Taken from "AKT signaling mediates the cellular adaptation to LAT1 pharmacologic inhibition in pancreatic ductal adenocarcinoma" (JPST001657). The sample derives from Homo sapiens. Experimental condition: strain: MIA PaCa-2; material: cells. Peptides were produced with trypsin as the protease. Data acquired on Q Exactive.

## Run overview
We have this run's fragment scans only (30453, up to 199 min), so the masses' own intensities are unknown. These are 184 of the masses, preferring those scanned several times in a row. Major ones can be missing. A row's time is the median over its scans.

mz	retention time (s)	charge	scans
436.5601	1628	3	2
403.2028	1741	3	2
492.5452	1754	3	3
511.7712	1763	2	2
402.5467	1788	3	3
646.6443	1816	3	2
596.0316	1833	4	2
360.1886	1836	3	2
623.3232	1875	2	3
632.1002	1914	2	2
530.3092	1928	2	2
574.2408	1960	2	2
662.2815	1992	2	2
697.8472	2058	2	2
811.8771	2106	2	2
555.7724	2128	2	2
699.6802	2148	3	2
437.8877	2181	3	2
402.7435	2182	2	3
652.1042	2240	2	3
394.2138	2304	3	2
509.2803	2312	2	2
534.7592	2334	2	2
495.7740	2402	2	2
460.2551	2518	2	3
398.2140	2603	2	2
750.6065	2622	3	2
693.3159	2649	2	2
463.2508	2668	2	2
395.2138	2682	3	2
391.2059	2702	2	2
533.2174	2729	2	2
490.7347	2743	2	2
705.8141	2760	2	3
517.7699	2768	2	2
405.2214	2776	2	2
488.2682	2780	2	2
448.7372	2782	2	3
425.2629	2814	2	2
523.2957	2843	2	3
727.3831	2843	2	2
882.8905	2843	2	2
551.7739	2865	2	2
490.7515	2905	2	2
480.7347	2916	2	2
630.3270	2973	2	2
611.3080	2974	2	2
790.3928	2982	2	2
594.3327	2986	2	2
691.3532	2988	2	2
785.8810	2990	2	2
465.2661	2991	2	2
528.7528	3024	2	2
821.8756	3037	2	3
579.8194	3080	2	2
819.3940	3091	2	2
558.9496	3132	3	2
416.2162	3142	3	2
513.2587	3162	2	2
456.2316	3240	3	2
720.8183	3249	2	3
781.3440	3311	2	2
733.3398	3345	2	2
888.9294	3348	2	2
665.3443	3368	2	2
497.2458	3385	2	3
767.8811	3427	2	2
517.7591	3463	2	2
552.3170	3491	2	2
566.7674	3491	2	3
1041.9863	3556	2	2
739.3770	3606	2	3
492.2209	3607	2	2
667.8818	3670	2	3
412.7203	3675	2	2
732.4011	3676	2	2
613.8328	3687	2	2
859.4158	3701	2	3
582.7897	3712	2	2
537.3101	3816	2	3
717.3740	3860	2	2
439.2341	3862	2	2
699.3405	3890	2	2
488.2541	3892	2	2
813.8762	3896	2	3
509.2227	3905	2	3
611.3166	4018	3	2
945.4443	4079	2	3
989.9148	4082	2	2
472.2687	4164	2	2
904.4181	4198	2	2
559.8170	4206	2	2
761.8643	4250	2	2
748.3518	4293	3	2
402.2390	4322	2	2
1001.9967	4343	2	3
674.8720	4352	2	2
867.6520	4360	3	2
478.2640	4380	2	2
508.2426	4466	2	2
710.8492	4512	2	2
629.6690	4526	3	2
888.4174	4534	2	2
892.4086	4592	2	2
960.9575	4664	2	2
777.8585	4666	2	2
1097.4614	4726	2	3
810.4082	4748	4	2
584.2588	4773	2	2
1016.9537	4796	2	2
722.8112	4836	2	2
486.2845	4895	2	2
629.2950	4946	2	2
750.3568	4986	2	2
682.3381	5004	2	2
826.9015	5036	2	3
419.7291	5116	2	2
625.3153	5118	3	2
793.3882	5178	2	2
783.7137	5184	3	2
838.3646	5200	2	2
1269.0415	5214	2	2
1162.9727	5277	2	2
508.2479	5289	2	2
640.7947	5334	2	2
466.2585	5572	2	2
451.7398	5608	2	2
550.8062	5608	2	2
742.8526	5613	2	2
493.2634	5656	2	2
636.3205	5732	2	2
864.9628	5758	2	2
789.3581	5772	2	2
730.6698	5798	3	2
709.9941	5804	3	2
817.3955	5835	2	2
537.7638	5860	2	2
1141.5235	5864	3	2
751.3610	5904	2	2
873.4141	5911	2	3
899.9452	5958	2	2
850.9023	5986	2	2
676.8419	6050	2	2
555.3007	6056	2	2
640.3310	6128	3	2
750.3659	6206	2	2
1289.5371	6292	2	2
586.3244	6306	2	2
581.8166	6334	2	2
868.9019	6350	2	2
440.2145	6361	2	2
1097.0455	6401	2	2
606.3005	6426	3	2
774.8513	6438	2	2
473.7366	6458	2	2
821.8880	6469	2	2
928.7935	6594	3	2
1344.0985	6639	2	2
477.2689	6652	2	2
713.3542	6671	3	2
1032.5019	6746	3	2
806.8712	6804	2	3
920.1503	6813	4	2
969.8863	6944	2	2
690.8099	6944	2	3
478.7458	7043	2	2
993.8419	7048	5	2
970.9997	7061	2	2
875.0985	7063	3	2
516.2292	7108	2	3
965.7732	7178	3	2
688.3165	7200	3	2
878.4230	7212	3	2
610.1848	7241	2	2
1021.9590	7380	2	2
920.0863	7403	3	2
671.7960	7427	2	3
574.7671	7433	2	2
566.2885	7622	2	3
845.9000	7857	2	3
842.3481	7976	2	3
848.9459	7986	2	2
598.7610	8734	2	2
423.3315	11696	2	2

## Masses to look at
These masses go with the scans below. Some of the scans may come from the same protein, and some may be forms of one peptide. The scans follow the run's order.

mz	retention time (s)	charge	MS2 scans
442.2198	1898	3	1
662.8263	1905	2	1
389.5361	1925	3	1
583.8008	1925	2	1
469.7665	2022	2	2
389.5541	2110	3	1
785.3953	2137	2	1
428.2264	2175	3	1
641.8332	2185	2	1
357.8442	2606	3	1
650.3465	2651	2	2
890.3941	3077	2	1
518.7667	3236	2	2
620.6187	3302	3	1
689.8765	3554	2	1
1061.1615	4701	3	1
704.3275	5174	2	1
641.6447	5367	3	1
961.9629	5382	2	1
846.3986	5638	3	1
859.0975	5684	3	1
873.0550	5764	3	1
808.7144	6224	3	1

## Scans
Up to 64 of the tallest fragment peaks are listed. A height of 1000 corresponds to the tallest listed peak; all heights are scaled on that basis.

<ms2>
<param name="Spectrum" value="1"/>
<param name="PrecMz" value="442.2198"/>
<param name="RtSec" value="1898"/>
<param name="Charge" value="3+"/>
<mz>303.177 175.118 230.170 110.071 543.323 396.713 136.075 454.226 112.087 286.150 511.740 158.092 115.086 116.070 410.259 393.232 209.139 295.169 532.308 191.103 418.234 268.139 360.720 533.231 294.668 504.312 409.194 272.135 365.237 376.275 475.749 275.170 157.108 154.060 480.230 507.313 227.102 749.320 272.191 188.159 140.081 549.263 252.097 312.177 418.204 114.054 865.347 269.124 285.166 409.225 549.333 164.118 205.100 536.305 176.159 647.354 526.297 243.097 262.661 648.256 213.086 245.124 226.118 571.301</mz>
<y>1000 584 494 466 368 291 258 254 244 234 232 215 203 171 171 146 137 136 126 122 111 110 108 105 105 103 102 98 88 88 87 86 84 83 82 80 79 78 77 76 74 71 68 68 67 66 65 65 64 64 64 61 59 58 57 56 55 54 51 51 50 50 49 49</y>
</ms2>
What it could be: {"[TMT6plex]-YRQDDDQR": "firm, 99%"}
Interpreted peaks:
m/z 112.087: imm. R-NH3
m/z 136.075: imm. Y
m/z 157.108: y1-H2O
m/z 158.092: y1-NH3
m/z 175.118: y1
m/z 230.170: whole tag
m/z 275.170: b2^2
m/z 285.166: y2-H2O
m/z 286.150: y2-NH3
m/z 303.177: y2
m/z 365.237: a1
m/z 393.232: b1
m/z 396.713: b4^2
m/z 418.204: y3
m/z 454.226: b5^2
m/z 511.740: b6^2
m/z 532.308: b2-NH3
m/z 533.231: y4
m/z 549.333: b2
m/z 648.256: y5

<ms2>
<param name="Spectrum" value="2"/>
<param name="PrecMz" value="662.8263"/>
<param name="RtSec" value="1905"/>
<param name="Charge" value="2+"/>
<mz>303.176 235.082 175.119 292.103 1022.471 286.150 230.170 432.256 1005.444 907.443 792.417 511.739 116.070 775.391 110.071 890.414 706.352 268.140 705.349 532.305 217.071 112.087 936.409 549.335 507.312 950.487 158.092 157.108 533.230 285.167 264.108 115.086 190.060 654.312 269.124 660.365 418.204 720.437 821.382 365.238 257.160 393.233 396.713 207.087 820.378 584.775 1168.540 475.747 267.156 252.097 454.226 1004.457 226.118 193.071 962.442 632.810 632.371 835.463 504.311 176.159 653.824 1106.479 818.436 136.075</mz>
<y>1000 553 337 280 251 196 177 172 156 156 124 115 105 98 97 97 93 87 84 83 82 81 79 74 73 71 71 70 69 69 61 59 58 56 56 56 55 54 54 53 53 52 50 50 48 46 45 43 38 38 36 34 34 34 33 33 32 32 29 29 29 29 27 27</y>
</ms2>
Same neutral mass as scan 1, at another charge and at about the same time. The peaks in common include that scan's b2, b4^2, b5^2, b6^2, y1, y2, y3 and y4.
What it could be: {"[TMT6plex]-YRQDDDQR": "firm, 99%"}
Interpreted peaks:
m/z 112.087: imm. R-NH3
m/z 136.075: imm. Y
m/z 157.108: y1-H2O
m/z 158.092: y1-NH3
m/z 175.119: y1
m/z 230.170: whole tag
m/z 285.167: y2-H2O
m/z 286.150: y2-NH3
m/z 303.176: y2
m/z 365.238: a1
m/z 393.233: b1
m/z 396.713: b4^2
m/z 418.204: y3
m/z 454.226: b5^2
m/z 511.739: b6^2
m/z 532.305: b2-NH3
m/z 533.230: y4
m/z 549.335: b2
m/z 653.824: prec-H2O^2
m/z 654.312: prec-NH3^2
m/z 660.365: b3-NH3
m/z 775.391: b4-NH3
m/z 792.417: b4
m/z 890.414: b5-NH3
m/z 907.443: b5
m/z 1004.457: b6-H2O
m/z 1005.444: b6-NH3
m/z 1022.471: b6

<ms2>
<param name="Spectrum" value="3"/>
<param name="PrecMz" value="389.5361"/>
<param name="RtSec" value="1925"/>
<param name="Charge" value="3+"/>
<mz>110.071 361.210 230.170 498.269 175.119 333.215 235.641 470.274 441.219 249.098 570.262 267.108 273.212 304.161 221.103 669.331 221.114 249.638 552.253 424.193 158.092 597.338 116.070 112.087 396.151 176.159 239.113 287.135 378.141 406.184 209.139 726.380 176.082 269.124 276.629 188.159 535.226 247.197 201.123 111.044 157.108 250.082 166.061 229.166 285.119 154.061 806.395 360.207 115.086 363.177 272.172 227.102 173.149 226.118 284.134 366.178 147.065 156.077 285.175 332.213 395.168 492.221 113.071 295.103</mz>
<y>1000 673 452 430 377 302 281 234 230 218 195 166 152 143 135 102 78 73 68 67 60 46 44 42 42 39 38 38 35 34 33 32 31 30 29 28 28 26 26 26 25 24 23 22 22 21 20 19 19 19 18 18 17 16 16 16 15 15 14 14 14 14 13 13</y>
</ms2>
What it could be: {"[TMT6plex]-MHVEHER": "firm, 99%"}
Interpreted peaks:
m/z 110.071: imm. H
m/z 112.087: imm. R-NH3
m/z 157.108: y1-H2O
m/z 158.092: y1-NH3
m/z 175.119: y1
m/z 221.114: y3^2
m/z 230.170: whole tag
m/z 239.113: internal EH-CO
m/z 249.098: internal EH-H2O
m/z 249.638: b2^2
m/z 267.108: internal EH
m/z 276.629: y4-H2O^2
m/z 287.135: y2-NH3
m/z 304.161: y2
m/z 333.215: a1
m/z 361.210: b1
m/z 366.178: internal HVE
m/z 378.141: internal EHE-H2O
m/z 396.151: internal EHE
m/z 424.193: y3-NH3
m/z 441.219: y3
m/z 470.274: a2
m/z 498.269: b2
m/z 552.253: y4-H2O
m/z 570.262: y4
m/z 597.338: b3
m/z 669.331: y5
m/z 726.380: b4
m/z 806.395: y6

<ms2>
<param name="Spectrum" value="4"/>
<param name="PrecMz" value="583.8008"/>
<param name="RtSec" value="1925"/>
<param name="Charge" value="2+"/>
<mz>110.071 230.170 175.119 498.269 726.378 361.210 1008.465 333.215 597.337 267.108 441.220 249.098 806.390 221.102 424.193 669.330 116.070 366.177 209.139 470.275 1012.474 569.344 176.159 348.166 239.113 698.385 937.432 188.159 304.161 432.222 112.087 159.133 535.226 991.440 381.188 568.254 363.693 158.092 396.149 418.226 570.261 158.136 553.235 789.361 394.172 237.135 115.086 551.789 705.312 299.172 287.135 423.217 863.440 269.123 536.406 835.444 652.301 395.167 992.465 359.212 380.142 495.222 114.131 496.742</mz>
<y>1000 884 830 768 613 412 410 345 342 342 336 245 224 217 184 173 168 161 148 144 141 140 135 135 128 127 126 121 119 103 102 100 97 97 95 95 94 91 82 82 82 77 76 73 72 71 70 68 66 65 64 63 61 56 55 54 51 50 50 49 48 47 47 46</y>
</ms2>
The same neutral mass as scan 3, at another charge and at about the same time. Recurring here: that scan's b3, b4, y1, y2, y3, y4, y5 and y6.
What it could be: {"[TMT6plex]-MHVEHER": "firm, 99%"}
Interpreted peaks:
m/z 110.071: imm. H
m/z 112.087: imm. R-NH3
m/z 158.092: y1-NH3
m/z 175.119: y1
m/z 209.139: internal HV-CO
m/z 230.170: whole tag
m/z 237.135: internal HV
m/z 239.113: internal EH-CO
m/z 249.098: internal EH-H2O
m/z 267.108: internal EH
m/z 287.135: y2-NH3
m/z 304.161: y2
m/z 333.215: a1
m/z 348.166: internal HVE-H2O
m/z 361.210: b1
m/z 363.693: b4^2
m/z 366.177: internal HVE
m/z 396.149: internal EHE
m/z 424.193: y3-NH3
m/z 432.222: b5^2
m/z 441.220: y3
m/z 470.275: a2
m/z 495.222: internal VEHE
m/z 496.742: b6^2
m/z 498.269: b2
m/z 553.235: y4-NH3
m/z 569.344: a3
m/z 570.261: y4
m/z 597.337: b3
m/z 652.301: y5-NH3
m/z 669.330: y5
m/z 698.385: a4
m/z 726.378: b4
m/z 789.361: y6-NH3
m/z 806.390: y6
m/z 835.444: a5
m/z 863.440: b5

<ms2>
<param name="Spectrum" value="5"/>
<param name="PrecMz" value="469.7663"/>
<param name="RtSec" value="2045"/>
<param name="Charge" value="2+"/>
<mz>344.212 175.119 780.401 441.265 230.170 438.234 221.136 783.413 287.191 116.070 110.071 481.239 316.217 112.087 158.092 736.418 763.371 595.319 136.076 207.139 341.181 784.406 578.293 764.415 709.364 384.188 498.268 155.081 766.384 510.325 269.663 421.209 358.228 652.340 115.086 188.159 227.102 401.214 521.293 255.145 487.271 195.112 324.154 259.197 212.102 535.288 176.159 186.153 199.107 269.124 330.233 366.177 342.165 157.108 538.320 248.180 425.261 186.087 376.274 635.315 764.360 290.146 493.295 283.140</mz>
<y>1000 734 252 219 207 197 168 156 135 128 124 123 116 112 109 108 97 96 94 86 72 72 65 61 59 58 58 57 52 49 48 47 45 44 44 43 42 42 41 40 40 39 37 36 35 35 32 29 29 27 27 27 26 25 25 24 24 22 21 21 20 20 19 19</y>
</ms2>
What it could be: {"[TMT6plex]-GGPPPER": "good, 95%"}
Interpreted peaks:
m/z 112.087: imm. R-NH3
m/z 155.081: internal GP
m/z 157.108: y1-H2O
m/z 158.092: y1-NH3
m/z 175.119: y1
m/z 195.112: internal PP
m/z 199.107: internal PE-CO
m/z 227.102: internal PE
m/z 230.170: whole tag
m/z 259.197: a1
m/z 287.191: b1
m/z 316.217: a2
m/z 324.154: internal PPE
m/z 344.212: b2
m/z 384.188: y3-NH3
m/z 401.214: y3
m/z 421.209: internal PPPE
m/z 441.265: b3
m/z 481.239: y4-NH3
m/z 498.268: y4
m/z 510.325: a4
m/z 538.320: b4
m/z 578.293: y5-NH3
m/z 595.319: y5
m/z 635.315: y6-NH3
m/z 652.340: y6
m/z 736.418: a6
m/z 764.415: b6

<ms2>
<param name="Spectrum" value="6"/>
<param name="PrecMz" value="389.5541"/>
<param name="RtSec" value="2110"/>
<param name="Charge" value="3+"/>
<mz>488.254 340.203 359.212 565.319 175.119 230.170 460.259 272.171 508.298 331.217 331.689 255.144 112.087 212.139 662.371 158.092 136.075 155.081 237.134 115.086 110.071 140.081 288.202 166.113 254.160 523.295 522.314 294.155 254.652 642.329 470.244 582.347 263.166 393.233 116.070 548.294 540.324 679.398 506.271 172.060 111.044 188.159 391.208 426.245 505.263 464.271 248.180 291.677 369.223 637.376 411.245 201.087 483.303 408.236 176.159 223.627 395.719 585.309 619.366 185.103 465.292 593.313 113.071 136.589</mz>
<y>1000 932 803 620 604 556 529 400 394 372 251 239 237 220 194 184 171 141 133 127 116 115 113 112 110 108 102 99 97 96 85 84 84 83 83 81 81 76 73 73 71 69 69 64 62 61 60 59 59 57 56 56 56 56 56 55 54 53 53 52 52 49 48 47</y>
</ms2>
What it could be: {"[TMT6plex]-EEPGPRPR": "firm, 99%"}
Interpreted peaks:
m/z 112.087: imm. R-NH3
m/z 136.589: y2^2
m/z 155.081: internal PG
m/z 158.092: y1-NH3
m/z 175.119: y1
m/z 230.170: whole tag
m/z 254.160: y2-H2O
m/z 254.652: y4-NH3^2
m/z 255.144: y2-NH3
m/z 263.166: y4^2
m/z 272.171: y2
m/z 291.677: y5^2
m/z 331.217: a1
m/z 331.689: y6-NH3^2
m/z 340.203: y6^2
m/z 359.212: b1
m/z 395.719: y7-H2O^2
m/z 408.236: internal PGPR
m/z 411.245: y3-NH3
m/z 460.259: a2
m/z 470.244: b2-H2O
m/z 488.254: b2
m/z 508.298: y4-NH3
m/z 565.319: y5-NH3
m/z 582.347: y5
m/z 585.309: b3
m/z 642.329: b4
m/z 662.371: y6-NH3
m/z 679.398: y6

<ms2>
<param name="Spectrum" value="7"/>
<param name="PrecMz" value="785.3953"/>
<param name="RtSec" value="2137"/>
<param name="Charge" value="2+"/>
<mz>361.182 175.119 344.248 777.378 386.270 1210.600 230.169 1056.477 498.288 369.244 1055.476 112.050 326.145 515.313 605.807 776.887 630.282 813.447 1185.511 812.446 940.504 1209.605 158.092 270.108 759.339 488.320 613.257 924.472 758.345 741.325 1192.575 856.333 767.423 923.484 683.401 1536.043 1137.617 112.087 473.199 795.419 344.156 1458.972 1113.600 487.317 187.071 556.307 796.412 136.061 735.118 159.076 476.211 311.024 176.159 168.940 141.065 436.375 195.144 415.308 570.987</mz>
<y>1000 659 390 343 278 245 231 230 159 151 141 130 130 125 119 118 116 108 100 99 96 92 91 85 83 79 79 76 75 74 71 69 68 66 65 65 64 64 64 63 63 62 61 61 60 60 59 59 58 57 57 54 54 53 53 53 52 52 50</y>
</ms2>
What it could be: {"[TMT6plex]-REPAEQPGDGER": "firm, 99%"}
Interpreted peaks:
m/z 112.087: imm. R-NH3
m/z 158.092: y1-NH3
m/z 159.076: internal GE-CO
m/z 175.119: y1
m/z 187.071: internal GE
m/z 230.169: whole tag
m/z 270.108: internal PGD
m/z 344.156: y3-NH3
m/z 361.182: y3
m/z 386.270: b1
m/z 476.211: y4
m/z 487.317: a2
m/z 498.288: b2-NH3
m/z 515.313: b2
m/z 613.257: y6-NH3
m/z 630.282: y6
m/z 683.401: b4
m/z 758.345: y7
m/z 776.887: prec-NH3^2
m/z 795.419: b5-NH3
m/z 812.446: b5
m/z 923.484: b6-NH3
m/z 940.504: b6
m/z 1055.476: y10
m/z 1192.575: b9-NH3
m/z 1209.605: b9

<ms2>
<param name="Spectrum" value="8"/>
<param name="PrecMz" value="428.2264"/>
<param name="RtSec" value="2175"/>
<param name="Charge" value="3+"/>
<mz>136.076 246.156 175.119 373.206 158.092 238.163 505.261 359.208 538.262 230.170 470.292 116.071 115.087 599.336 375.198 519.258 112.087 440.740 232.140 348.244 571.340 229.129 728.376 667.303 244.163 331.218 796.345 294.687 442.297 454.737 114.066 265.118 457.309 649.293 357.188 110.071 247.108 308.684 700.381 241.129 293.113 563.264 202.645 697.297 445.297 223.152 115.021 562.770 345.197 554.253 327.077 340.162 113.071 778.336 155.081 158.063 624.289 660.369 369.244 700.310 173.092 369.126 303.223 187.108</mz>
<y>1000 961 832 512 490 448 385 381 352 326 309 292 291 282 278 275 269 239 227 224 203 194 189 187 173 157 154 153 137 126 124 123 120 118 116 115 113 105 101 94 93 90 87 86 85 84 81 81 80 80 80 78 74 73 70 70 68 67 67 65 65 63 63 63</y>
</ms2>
What it could be: {"[TMT6plex]-TREEYEAR": "firm, 99%"}
Interpreted peaks:
m/z 112.087: imm. R-NH3
m/z 136.076: imm. Y
m/z 158.092: y1-NH3
m/z 175.119: y1
m/z 229.129: y2-NH3
m/z 230.170: whole tag
m/z 244.163: b2^2
m/z 246.156: y2
m/z 265.118: internal EY-CO
m/z 293.113: internal EY
m/z 303.223: a1
m/z 308.684: b3^2
m/z 331.218: b1
m/z 357.188: y3-H2O
m/z 373.206: b4^2
m/z 375.198: y3
m/z 454.737: b5^2
m/z 470.292: b2-NH3
m/z 519.258: b6^2
m/z 538.262: y4
m/z 599.336: b3-NH3
m/z 649.293: y5-H2O
m/z 667.303: y5
m/z 728.376: b4-NH3
m/z 778.336: y6-H2O
m/z 796.345: y6

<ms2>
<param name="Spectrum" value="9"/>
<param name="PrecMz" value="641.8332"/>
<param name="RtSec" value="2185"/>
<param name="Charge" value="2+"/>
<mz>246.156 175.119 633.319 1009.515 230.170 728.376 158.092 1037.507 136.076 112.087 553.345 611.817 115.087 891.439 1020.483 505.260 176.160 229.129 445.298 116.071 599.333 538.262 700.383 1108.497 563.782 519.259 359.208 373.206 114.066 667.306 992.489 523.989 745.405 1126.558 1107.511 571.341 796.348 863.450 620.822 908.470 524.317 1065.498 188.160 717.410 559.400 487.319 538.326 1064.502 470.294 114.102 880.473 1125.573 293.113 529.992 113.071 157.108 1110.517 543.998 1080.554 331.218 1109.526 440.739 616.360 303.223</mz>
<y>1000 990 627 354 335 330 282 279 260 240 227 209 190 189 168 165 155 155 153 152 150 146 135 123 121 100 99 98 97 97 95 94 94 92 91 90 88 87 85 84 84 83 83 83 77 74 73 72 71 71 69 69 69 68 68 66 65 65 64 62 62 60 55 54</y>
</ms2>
The same neutral mass as scan 8, in a different charge state and at about the same time. Recurring here: that scan's b1, b4^2, b6^2, y1, y2, y4, y5 and y6.
What it could be: {"[TMT6plex]-TREEYEAR": "firm, 99%"}
Interpreted peaks:
m/z 112.087: imm. R-NH3
m/z 136.076: imm. Y
m/z 157.108: y1-H2O
m/z 158.092: y1-NH3
m/z 175.119: y1
m/z 229.129: y2-NH3
m/z 230.170: whole tag
m/z 246.156: y2
m/z 293.113: internal EY
m/z 303.223: a1
m/z 331.218: b1
m/z 373.206: b4^2
m/z 470.294: b2-NH3
m/z 487.319: b2
m/z 519.259: b6^2
m/z 538.262: y4
m/z 599.333: b3-NH3
m/z 616.360: b3
m/z 633.319: prec-NH3^2
m/z 667.306: y5
m/z 717.410: a4
m/z 728.376: b4-NH3
m/z 745.405: b4
m/z 796.348: y6
m/z 880.473: a5
m/z 891.439: b5-NH3
m/z 908.470: b5
m/z 1009.515: a6
m/z 1020.483: b6-NH3
m/z 1037.507: b6

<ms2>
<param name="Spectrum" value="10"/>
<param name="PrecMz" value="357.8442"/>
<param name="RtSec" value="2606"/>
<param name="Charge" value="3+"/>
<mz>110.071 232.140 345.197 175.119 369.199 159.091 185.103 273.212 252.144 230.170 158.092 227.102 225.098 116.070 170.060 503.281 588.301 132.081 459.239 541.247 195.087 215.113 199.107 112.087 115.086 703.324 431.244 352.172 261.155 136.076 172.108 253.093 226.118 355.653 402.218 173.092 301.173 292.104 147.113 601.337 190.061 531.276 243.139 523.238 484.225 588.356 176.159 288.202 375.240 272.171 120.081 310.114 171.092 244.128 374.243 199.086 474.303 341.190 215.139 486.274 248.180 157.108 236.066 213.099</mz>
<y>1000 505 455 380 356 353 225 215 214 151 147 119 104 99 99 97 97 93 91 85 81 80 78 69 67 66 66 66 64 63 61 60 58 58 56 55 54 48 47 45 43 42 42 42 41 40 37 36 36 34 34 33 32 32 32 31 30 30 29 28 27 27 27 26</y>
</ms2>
What it could be: {"[TMT6plex]-DWGDHGR": "firm, 99%"}
Interpreted peaks:
m/z 110.071: imm. H
m/z 112.087: imm. R-NH3
m/z 157.108: y1-H2O
m/z 158.092: y1-NH3
m/z 159.091: imm. W
m/z 175.119: y1
m/z 185.103: y3^2
m/z 195.087: internal HG
m/z 215.113: y2-NH3
m/z 225.098: internal DH-CO
m/z 230.170: whole tag
m/z 232.140: y2
m/z 253.093: internal DH
m/z 310.114: internal GDH
m/z 345.197: b1
m/z 352.172: prec-NH3^3
m/z 355.653: y6-NH3^2
m/z 369.199: y3
m/z 484.225: y4
m/z 503.281: a2
m/z 523.238: y5-H2O
m/z 531.276: b2
m/z 541.247: y5
m/z 588.301: b3
m/z 703.324: b4

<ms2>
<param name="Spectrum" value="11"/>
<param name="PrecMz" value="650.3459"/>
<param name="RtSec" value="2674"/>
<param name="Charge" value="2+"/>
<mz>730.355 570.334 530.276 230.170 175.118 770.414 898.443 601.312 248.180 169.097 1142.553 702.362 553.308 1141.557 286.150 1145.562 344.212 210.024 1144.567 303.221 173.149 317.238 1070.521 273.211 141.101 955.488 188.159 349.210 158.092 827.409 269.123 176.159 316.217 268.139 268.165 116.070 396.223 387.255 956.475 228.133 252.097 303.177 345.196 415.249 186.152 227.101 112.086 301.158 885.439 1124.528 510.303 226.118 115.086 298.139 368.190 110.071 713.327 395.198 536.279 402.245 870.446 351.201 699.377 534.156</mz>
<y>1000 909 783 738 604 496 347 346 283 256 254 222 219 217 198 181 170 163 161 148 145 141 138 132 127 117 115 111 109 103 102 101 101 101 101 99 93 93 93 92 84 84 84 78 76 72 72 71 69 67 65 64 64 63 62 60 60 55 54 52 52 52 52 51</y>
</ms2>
What it could be: {"[TMT6plex]-NAN[Deamidated]AEPAVQR": "firm, 99%"}
Interpreted peaks:
m/z 112.086: imm. R-NH3
m/z 141.101: internal PA-CO
m/z 158.092: y1-NH3
m/z 169.097: internal PA
m/z 175.118: y1
m/z 227.101: internal EP
m/z 228.133: internal VQ
m/z 230.170: whole tag
m/z 268.165: internal PAV
m/z 286.150: y2-NH3
m/z 298.139: internal AEP
m/z 303.177: y2
m/z 316.217: a1
m/z 344.212: b1
m/z 387.255: a2
m/z 396.223: internal PAVQ
m/z 402.245: y3
m/z 415.249: b2
m/z 530.276: b3
m/z 553.308: y5-NH3
m/z 570.334: y5
m/z 601.312: b4
m/z 699.377: y6
m/z 702.362: a5
m/z 713.327: b5-NH3
m/z 730.355: b5
m/z 770.414: y7
m/z 827.409: b6
m/z 870.446: a7
m/z 885.439: y8
m/z 898.443: b7
m/z 956.475: y9

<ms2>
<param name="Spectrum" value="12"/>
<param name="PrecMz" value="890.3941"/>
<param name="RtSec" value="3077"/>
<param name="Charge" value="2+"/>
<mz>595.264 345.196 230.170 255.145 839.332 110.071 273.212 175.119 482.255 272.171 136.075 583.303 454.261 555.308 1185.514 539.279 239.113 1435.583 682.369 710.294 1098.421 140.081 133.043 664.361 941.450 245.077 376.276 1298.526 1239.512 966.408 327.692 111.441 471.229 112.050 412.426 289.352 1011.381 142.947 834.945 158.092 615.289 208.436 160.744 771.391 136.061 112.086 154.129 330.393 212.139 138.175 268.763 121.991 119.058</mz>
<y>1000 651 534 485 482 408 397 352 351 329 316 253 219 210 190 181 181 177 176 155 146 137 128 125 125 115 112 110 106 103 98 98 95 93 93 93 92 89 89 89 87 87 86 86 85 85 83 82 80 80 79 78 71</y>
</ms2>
What it could be: {"[TMT6plex]-DHTVSGDEDYC[Carbamidomethyl]PR": "firm, 99%"}
Interpreted peaks:
m/z 110.071: imm. H
m/z 112.086: imm. R-NH3
m/z 133.043: imm. C(cam)
m/z 136.075: imm. Y
m/z 158.092: y1-NH3
m/z 175.119: y1
m/z 230.170: whole tag
m/z 239.113: internal HT
m/z 245.077: internal DE
m/z 255.145: y2-NH3
m/z 272.171: y2
m/z 345.196: b1
m/z 454.261: a2
m/z 471.229: b7^2
m/z 482.255: b2
m/z 555.308: a3
m/z 583.303: b3
m/z 595.264: y4
m/z 664.361: b4-H2O
m/z 682.369: b4
m/z 710.294: y5
m/z 839.332: y6
m/z 941.450: b7
m/z 1011.381: y8
m/z 1098.421: y9
m/z 1185.514: b9
m/z 1298.526: y11
m/z 1435.583: y12

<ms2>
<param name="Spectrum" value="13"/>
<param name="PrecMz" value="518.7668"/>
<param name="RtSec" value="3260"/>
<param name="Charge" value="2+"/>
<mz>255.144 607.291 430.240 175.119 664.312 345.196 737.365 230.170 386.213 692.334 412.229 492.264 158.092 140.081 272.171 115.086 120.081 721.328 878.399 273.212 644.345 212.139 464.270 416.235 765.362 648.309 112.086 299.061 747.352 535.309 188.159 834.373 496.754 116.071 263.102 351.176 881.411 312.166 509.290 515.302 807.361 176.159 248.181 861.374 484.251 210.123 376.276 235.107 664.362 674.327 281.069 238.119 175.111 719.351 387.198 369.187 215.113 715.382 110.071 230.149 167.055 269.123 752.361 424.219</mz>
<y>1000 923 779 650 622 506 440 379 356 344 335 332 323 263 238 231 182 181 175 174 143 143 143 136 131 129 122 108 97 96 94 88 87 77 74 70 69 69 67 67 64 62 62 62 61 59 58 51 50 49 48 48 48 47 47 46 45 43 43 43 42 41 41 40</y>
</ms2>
What it could be: {"[TMT6plex]-DFASDPR": "tentative, 50%", "something unlisted": "tentative, 50%"}
Interpreted peaks:
m/z 112.086: imm. R-NH3
m/z 120.081: imm. F
m/z 158.092: y1-NH3
m/z 175.119: y1
m/z 230.170: whole tag
m/z 255.144: y2-NH3
m/z 272.171: y2
m/z 345.196: b1
m/z 369.187: y3-H2O
m/z 387.198: y3
m/z 464.270: a2
m/z 492.264: b2
m/z 535.309: a3
m/z 674.327: y6-H2O
m/z 692.334: y6
m/z 737.365: a5
m/z 747.352: b5-H2O
m/z 765.362: b5

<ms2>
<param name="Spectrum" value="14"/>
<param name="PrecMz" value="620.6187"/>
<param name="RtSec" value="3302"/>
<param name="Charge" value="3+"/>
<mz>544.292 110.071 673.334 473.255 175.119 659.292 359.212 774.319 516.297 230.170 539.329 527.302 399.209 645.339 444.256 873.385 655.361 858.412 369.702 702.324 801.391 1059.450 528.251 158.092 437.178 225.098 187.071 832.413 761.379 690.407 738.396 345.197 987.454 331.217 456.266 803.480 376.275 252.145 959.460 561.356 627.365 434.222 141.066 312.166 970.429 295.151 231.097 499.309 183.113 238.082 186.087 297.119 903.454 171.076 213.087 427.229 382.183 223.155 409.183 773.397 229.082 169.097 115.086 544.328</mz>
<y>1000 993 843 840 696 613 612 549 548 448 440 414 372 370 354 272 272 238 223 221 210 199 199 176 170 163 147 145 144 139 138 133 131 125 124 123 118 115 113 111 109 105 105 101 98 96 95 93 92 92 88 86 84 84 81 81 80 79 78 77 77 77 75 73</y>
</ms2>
What it could be: {"[TMT6plex]-ENAEQGEVDMESHR": "firm, 99%"}
Interpreted peaks:
m/z 110.071: imm. H
m/z 158.092: y1-NH3
m/z 175.119: y1
m/z 186.087: internal NA
m/z 187.071: internal GE
m/z 225.098: internal SH
m/z 230.170: whole tag
m/z 295.151: y2-NH3
m/z 331.217: a1
m/z 359.212: b1
m/z 382.183: y3-NH3
m/z 399.209: y3
m/z 473.255: b2
m/z 516.297: a3
m/z 528.251: y4
m/z 544.292: b3
m/z 645.339: a4
m/z 659.292: y5
m/z 673.334: b4
m/z 773.397: a5
m/z 774.319: y6
m/z 801.391: b5
m/z 858.412: b6
m/z 873.385: y7
m/z 959.460: a7
m/z 970.429: b7-NH3
m/z 987.454: b7
m/z 1059.450: y9
Probably co-isolated: [TMT6plex]-EPAQTEAAASTEPATR [z=3] - y4 444.256, b2 456.266, b3 527.302, b4 655.361, y7 761.379, y8 832.413, y9 903.454

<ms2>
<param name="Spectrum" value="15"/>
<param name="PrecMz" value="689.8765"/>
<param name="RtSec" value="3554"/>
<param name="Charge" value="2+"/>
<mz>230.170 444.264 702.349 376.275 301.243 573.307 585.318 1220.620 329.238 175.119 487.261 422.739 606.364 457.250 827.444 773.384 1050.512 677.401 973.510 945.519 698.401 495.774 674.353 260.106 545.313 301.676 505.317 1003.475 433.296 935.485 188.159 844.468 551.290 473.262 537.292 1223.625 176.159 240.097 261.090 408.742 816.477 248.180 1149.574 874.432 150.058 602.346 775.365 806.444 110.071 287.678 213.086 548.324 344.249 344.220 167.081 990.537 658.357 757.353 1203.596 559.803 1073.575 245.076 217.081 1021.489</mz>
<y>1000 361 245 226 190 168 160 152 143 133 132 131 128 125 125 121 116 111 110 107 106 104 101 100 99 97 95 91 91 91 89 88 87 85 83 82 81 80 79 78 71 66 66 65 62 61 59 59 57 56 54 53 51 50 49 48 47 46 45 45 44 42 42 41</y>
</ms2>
What it could be: {"[TMT6plex]-VDEEATEK[TMT6plex]": "firm, 99%"}
Interpreted peaks:
m/z 230.170: whole tag
m/z 301.243: a1
m/z 329.238: b1
m/z 376.275: y1
m/z 444.264: b2
m/z 505.317: y2
m/z 545.313: a3
m/z 573.307: b3
m/z 606.364: y3
m/z 674.353: a4
m/z 677.401: y4
m/z 702.349: b4
m/z 773.384: b5
m/z 806.444: y5
m/z 874.432: b6
m/z 935.485: y6
m/z 1003.475: b7
m/z 1050.512: y7

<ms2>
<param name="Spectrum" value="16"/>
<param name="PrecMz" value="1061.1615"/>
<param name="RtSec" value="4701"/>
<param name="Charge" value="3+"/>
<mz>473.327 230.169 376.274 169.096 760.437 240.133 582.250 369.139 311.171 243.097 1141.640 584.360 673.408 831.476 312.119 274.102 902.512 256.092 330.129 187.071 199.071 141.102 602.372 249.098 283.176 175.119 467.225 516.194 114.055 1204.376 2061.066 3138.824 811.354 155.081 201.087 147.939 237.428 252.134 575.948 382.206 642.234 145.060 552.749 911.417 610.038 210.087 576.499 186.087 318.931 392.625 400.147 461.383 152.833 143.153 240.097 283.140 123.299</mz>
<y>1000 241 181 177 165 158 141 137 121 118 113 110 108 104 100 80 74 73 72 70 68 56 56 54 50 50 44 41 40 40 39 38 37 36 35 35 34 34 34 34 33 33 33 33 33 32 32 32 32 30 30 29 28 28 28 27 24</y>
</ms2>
What it could be: {"[Acetyl]-AESGESGGPPGSQDSAAGAEGAGAPAAAASAEPK[TMT6plex]": "good, 90%"}
Interpreted peaks:
m/z 114.055: b1
m/z 141.102: internal AP-CO
m/z 145.060: internal SG
m/z 155.081: internal GP
m/z 169.096: internal AP
m/z 186.087: internal GAG
m/z 187.071: internal GE
m/z 201.087: internal AE
m/z 230.169: whole tag
m/z 240.133: internal APA
m/z 243.097: b2
m/z 252.134: internal GPP
m/z 256.092: internal ESG-H2O
m/z 274.102: internal ESG
m/z 311.171: internal APAA
m/z 312.119: b3-H2O
m/z 330.129: b3
m/z 369.139: b4-H2O
m/z 376.274: y1
m/z 382.206: internal PAAAA
m/z 467.225: internal PPGSQ
m/z 473.327: y2
m/z 516.194: b5
m/z 582.250: internal PPGSQD
m/z 584.360: y3-H2O
m/z 602.372: y3
m/z 642.234: b7-H2O
m/z 673.408: y4
m/z 760.437: y5
m/z 831.476: y6
m/z 902.512: y7
m/z 1141.640: y10

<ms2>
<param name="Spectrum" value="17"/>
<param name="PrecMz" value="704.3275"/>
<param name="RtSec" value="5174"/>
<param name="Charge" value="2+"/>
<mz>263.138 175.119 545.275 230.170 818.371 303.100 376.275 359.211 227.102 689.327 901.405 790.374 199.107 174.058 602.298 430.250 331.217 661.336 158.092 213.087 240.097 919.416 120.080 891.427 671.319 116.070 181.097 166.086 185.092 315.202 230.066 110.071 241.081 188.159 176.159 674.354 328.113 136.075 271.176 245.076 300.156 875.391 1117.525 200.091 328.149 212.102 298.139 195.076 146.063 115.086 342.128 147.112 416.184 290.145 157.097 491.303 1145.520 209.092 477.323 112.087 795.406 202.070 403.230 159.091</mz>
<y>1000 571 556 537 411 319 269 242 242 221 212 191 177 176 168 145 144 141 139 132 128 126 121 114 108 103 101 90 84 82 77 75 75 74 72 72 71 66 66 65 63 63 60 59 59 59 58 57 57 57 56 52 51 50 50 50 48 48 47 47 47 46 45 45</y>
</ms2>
What it could be: {"[TMT6plex]-EADGSETPEPF": "firm, 99%"}
Interpreted peaks:
m/z 120.080: imm. F
m/z 166.086: y1
m/z 230.170: whole tag
m/z 263.138: y2
m/z 328.149: internal ETP
m/z 331.217: a1
m/z 359.211: b1
m/z 430.250: b2
m/z 545.275: b3
m/z 602.298: b4
m/z 661.336: a5
m/z 671.319: b5-H2O
m/z 689.327: b5
m/z 790.374: a6
m/z 818.371: b6
m/z 891.427: a7
m/z 901.405: b7-H2O
m/z 919.416: b7
m/z 1117.525: a9
m/z 1145.520: b9

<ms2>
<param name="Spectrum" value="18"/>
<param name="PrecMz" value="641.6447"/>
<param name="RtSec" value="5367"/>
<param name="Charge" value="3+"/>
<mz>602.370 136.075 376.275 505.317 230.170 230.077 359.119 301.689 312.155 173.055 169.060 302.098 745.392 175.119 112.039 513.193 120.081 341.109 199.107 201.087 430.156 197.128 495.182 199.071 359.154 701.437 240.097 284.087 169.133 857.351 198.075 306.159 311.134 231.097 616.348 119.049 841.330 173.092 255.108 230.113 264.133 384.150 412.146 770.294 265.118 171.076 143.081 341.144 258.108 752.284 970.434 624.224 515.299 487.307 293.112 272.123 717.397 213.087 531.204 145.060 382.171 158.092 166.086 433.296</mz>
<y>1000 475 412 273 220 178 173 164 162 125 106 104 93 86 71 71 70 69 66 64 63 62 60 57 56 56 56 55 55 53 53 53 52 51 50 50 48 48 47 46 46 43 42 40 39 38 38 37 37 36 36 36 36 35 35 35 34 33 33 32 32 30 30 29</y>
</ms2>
What it could be: {"[Acetyl]-SGDGATEQAAEYVPEK[TMT6plex]": "firm, 99%"}
Interpreted peaks:
m/z 136.075: imm. Y
m/z 143.081: internal AA
m/z 145.060: internal GD-CO
m/z 169.060: b2-H2O
m/z 169.133: internal VP-CO
m/z 173.055: internal GD
m/z 173.092: internal AT
m/z 197.128: internal VP
m/z 201.087: internal AE
m/z 213.087: internal TE-H2O
m/z 230.077: internal GDG
m/z 230.113: internal GAT
m/z 230.170: whole tag
m/z 231.097: internal TE
m/z 240.097: internal EQ-H2O
m/z 258.108: internal EQ
m/z 265.118: internal EY-CO
m/z 272.123: internal AAE
m/z 284.087: b3-H2O
m/z 293.112: internal EY
m/z 301.689: y3^2
m/z 302.098: b3
m/z 341.109: b4-H2O
m/z 341.144: internal TEQ-H2O
m/z 359.119: b4
m/z 359.154: internal TEQ
m/z 376.275: y1
m/z 412.146: b5-H2O
m/z 430.156: b5
m/z 487.307: y2-H2O
m/z 505.317: y2
m/z 513.193: b6-H2O
m/z 531.204: b6
m/z 602.370: y3
m/z 701.437: y4
m/z 770.294: b8-H2O
m/z 841.330: b9-H2O

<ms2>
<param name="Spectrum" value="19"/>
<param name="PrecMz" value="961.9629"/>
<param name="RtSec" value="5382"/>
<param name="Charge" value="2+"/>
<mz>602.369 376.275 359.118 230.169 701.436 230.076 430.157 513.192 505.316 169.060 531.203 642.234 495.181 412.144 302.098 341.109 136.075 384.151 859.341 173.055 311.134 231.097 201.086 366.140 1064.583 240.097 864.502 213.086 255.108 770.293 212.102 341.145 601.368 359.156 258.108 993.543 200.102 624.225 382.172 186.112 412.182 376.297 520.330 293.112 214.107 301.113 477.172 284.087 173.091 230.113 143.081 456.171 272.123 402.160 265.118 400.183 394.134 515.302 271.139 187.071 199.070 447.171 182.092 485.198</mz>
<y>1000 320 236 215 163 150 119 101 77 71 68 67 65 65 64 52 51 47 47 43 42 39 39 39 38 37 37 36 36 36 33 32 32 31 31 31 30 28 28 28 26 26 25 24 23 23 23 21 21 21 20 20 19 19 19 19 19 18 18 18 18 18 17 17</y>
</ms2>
The same neutral mass as scan 18, in a different charge state and at about the same time. The peaks in common include scan 18's b3, b4, b5, b6, y1, y2, y3 and y4.
What it could be: {"[Acetyl]-SGDGATEQAAEYVPEK[TMT6plex]": "firm, 99%"}
Interpreted peaks:
m/z 136.075: imm. Y
m/z 143.081: internal AA
m/z 169.060: b2-H2O
m/z 173.055: internal GD
m/z 173.091: internal AT
m/z 187.071: b2
m/z 200.102: internal QA
m/z 201.086: internal AE
m/z 212.102: internal GAT-H2O
m/z 213.086: internal TE-H2O
m/z 230.076: internal GDG
m/z 230.113: internal GAT
m/z 230.169: whole tag
m/z 231.097: internal TE
m/z 240.097: internal EQ-H2O
m/z 258.108: internal EQ
m/z 265.118: internal EY-CO
m/z 271.139: internal QAA
m/z 272.123: internal AAE
m/z 284.087: b3-H2O
m/z 293.112: internal EY
m/z 301.113: internal GDGA
m/z 302.098: b3
m/z 341.109: b4-H2O
m/z 341.145: internal TEQ-H2O
m/z 359.118: b4
m/z 359.156: internal TEQ
m/z 376.275: y1
m/z 400.183: internal EQAA
m/z 402.160: a5
m/z 412.144: b5-H2O
m/z 430.157: b5
m/z 505.316: y2
m/z 513.192: b6-H2O
m/z 531.203: b6
m/z 602.369: y3
m/z 642.234: b7-H2O
m/z 701.436: y4
m/z 770.293: b8-H2O
m/z 859.341: b9
m/z 864.502: y5
m/z 993.543: y6
m/z 1064.583: y7

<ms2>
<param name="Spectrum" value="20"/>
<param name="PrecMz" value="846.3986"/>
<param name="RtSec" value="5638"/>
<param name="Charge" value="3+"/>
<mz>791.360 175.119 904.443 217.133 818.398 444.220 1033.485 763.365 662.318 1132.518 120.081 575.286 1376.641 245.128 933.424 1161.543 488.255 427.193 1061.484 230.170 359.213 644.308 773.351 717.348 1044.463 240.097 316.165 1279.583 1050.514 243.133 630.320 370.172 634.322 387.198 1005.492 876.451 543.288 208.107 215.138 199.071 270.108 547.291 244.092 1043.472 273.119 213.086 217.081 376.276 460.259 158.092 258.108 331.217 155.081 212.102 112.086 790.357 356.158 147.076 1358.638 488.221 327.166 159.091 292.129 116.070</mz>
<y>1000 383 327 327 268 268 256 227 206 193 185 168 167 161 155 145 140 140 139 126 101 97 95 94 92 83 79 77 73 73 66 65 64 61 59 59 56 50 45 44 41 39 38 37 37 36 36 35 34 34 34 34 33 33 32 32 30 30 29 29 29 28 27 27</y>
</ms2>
What it could be: {"[TMT6plex]-EESSELEQPFAQDTSSVGPDR": "firm, 99%"}
Interpreted peaks:
m/z 112.086: imm. R-NH3
m/z 120.081: imm. F
m/z 155.081: internal GP
m/z 158.092: y1-NH3
m/z 175.119: y1
m/z 199.071: internal ES-H2O
m/z 213.086: internal PD
m/z 215.138: internal EL-CO
m/z 217.081: internal ES
m/z 217.133: internal PF-CO
m/z 230.170: whole tag
m/z 240.097: internal EQ-H2O
m/z 243.133: internal EL
m/z 244.092: internal QD
m/z 245.128: internal PF
m/z 258.108: internal EQ
m/z 270.108: internal GPD
m/z 273.119: y2-NH3
m/z 316.165: internal PFA
m/z 331.217: a1
m/z 359.213: b1
m/z 370.172: y3-NH3
m/z 387.198: y3
m/z 427.193: y4-NH3
m/z 444.220: y4
m/z 460.259: a2
m/z 488.255: b2
m/z 543.288: y5
m/z 547.291: a3
m/z 575.286: b3
m/z 630.320: y6
m/z 634.322: a4
m/z 644.308: b4-H2O
m/z 662.318: b4
m/z 717.348: y7
m/z 763.365: a5
m/z 773.351: b5-H2O
m/z 791.360: b5
m/z 818.398: y8
m/z 876.451: a6
m/z 904.443: b6
m/z 933.424: y9
m/z 1005.492: a7
m/z 1033.485: b7
m/z 1043.472: y10-H2O
m/z 1044.463: y10-NH3
m/z 1061.484: y10
m/z 1132.518: y11
m/z 1161.543: b8
m/z 1279.583: y12
m/z 1358.638: y13-H2O
m/z 1376.641: y13

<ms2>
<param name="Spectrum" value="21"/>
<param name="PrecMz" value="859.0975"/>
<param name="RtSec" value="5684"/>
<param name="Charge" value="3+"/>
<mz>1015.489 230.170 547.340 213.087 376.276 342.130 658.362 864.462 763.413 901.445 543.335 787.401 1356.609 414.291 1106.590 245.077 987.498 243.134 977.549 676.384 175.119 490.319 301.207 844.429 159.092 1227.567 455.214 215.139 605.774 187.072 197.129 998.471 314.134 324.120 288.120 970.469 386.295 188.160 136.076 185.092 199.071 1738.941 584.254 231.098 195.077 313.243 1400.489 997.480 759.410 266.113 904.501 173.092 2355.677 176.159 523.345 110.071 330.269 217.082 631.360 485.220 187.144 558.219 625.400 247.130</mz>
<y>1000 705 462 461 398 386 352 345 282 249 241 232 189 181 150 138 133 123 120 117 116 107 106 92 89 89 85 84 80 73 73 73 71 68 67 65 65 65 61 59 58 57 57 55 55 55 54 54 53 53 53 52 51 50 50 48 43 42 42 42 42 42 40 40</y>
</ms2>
What it could be: {"[TMT6plex]-AIEDEGGNPDEIEITSEGNK[TMT6plex]": "firm, 99%"}
Interpreted peaks:
m/z 185.092: internal PD-CO
m/z 187.072: internal EG
m/z 187.144: internal IT-CO
m/z 197.129: internal IT-H2O
m/z 199.071: internal SE-H2O
m/z 213.087: internal PD
m/z 215.139: internal IT
m/z 217.082: internal SE
m/z 230.170: whole tag
m/z 243.134: internal IE
m/z 245.077: internal ED
m/z 301.207: b1
m/z 324.120: internal PDE-H2O
m/z 342.130: internal PDE
m/z 376.276: y1
m/z 386.295: a2
m/z 414.291: b2
m/z 455.214: internal PDEI
m/z 490.319: y2
m/z 543.335: b3
m/z 547.340: y3
m/z 584.254: internal PDEIE
m/z 658.362: b4
m/z 676.384: y4
m/z 759.410: a5
m/z 763.413: y5
m/z 787.401: b5
m/z 844.429: b6
m/z 864.462: y6
m/z 901.445: b7
m/z 977.549: y7
m/z 987.498: a8
m/z 997.480: b8-H2O
m/z 998.471: b8-NH3
m/z 1015.489: b8
m/z 1106.590: y8
m/z 1227.567: b10
m/z 1356.609: b11

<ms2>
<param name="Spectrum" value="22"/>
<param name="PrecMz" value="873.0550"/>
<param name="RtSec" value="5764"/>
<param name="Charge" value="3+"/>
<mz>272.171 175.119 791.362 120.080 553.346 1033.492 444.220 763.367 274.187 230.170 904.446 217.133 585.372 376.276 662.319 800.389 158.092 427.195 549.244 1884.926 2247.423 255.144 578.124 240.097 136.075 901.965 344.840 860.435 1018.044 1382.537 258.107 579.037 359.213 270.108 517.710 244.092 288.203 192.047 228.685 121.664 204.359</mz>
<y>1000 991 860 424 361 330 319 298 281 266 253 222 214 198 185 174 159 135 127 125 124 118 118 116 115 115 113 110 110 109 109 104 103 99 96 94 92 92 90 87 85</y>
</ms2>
What it could be: {"[TMT6plex]-EESSELEQPFAQDTS[Phospho]SVGPDR": "tentative, 40%", "[TMT6plex]-EESSELEQPFAQDT[Phospho]SSVGPDR": "speculative, 30%", "[TMT6plex]-EESSELEQPFAQDTSS[Phospho]VGPDR": "speculative, 20%"}
Same sequence; the site is what is uncertain.
Interpreted peaks for the leading candidate:
m/z 120.080: imm. F
m/z 158.092: y1-NH3
m/z 175.119: y1
m/z 230.170: whole tag
m/z 240.097: internal EQ-H2O
m/z 244.092: internal QD
m/z 258.107: internal EQ
m/z 270.108: internal GPD
m/z 359.213: b1
m/z 427.195: y4-NH3
m/z 444.220: y4
m/z 662.319: b4
m/z 763.367: a5
m/z 791.362: b5
m/z 800.389: y8-H3PO4
m/z 904.446: b6
m/z 1033.492: b7

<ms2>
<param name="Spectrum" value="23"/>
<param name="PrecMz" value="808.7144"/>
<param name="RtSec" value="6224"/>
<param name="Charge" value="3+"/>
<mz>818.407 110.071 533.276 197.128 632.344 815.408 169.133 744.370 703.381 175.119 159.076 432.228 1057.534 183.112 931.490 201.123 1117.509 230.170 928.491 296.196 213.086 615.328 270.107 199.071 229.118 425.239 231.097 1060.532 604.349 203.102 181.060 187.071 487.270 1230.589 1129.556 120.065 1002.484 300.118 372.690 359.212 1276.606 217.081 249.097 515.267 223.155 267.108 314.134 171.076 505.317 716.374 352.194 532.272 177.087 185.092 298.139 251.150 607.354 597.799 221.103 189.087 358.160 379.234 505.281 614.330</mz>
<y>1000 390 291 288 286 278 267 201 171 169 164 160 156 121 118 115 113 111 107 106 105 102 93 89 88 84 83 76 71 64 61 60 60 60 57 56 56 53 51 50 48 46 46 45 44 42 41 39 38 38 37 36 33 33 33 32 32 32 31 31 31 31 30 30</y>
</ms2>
What it could be: {"[TMT6plex]-SDTVADIESEPVVESTETEGT": "firm, 99%"}
Interpreted peaks:
m/z 120.065: y1
m/z 159.076: y2-H2O
m/z 177.087: y2
m/z 230.170: whole tag
m/z 296.196: internal PVV
m/z 314.134: internal SEP
m/z 358.160: internal DIE
m/z 425.239: internal EPVV
m/z 432.228: b2
m/z 505.281: a3
m/z 515.267: b3-H2O
m/z 533.276: b3
m/z 604.349: a4
m/z 614.330: b4-H2O
m/z 632.344: b4
m/z 703.381: b5
m/z 818.407: b6
m/z 931.490: b7
m/z 1060.532: b8
m/z 1129.556: b9-H2O
m/z 1276.606: b10
Probably co-isolated: [TMT6plex]-EQQEAIEHIDEVQNEIDR [z=3] - y1 175.119, b2 487.270, y4 532.272, b3 615.328, b4 744.370, b5 815.408, b6 928.491, y8 1002.484, b7 1057.534, y9 1117.509, y10 1230.589

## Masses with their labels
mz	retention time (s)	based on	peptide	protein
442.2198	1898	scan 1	[TMT6plex]-YRQDDDQR	SND1
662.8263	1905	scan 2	[TMT6plex]-YRQDDDQR	SND1
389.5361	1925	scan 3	[TMT6plex]-MHVEHER	SAFB
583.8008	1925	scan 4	[TMT6plex]-MHVEHER	SAFB
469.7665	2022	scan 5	[TMT6plex]-GGPPPER	SND1
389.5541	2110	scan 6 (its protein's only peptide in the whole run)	[TMT6plex]-EEPGPRPR	SSH3 (rests on one peptide)
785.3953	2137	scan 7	[TMT6plex]-REPAEQPGDGER	SAFB (or a close relative)
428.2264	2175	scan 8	[TMT6plex]-TREEYEAR	BAZ1B
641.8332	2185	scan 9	[TMT6plex]-TREEYEAR	BAZ1B
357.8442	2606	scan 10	[TMT6plex]-DWGDHGR	SAFB
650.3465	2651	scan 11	[TMT6plex]-NAN[Deamidated]AEPAVQR	CD99
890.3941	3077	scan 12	[TMT6plex]-DHTVSGDEDYC[Carbamidomethyl]PR	BAZ1B
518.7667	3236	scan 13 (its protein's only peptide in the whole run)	[TMT6plex]-DFASDPR (only a guess)	FBXO24, if the peptide is right (rests on one peptide)
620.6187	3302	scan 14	[TMT6plex]-ENAEQGEVDMESHR	CD99
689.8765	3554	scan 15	[TMT6plex]-VDEEATEK[TMT6plex]	BAZ1B
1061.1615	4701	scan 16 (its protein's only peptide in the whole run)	[Acetyl]-AESGESGGPPGSQDSAAGAEGAGAPAAAASAEPK[TMT6plex]	UBQLN1 (rests on one peptide)
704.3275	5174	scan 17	[TMT6plex]-EADGSETPEPF	SND1
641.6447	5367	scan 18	[Acetyl]-SGDGATEQAAEYVPEK[TMT6plex]	CSTF3
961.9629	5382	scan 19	[Acetyl]-SGDGATEQAAEYVPEK[TMT6plex]	CSTF3
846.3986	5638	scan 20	[TMT6plex]-EESSELEQPFAQDTSSVGPDR	SAFB (or a close relative)
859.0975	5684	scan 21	[TMT6plex]-AIEDEGGNPDEIEITSEGNK[TMT6plex]	SAFB
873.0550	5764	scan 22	[TMT6plex]-EESSELEQPFAQDTS[Phospho]SVGPDR (site uncertain)	SAFB (or a close relative)
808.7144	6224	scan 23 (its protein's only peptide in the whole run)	[TMT6plex]-SDTVADIESEPVVESTETEGT	SCAF8 (rests on one peptide)

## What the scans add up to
- Scans 1, 2, 5 and 17: 3 peptides of Staphylococcal nuclease domain-containing protein 1 (SND1, Q7KZF4). These scans cover residues 41-47, 234-244 and 465-472 of its 910 residues.
- Scans 3, 4, 7, 10, 20, 21 and 22: 5 peptides of Scaffold attachment factor B1 (SAFB, Q15424). These scans cover residues 64-83, 232-252, 295-306, 674-680 and 820-826 of its 915 residues. 2 of the peptides could also come from a close relative.
- Scans 8, 9, 12 and 15: 3 peptides of Tyrosine-protein kinase BAZ1B (BAZ1B, Q9UIG0). These scans cover residues 34-41, 143-150 and 943-955 of its 1483 residues.
- Scans 11 and 14: 2 peptides of CD99 antigen (CD99, P14209). These scans cover residues 157-180 of its 185 residues.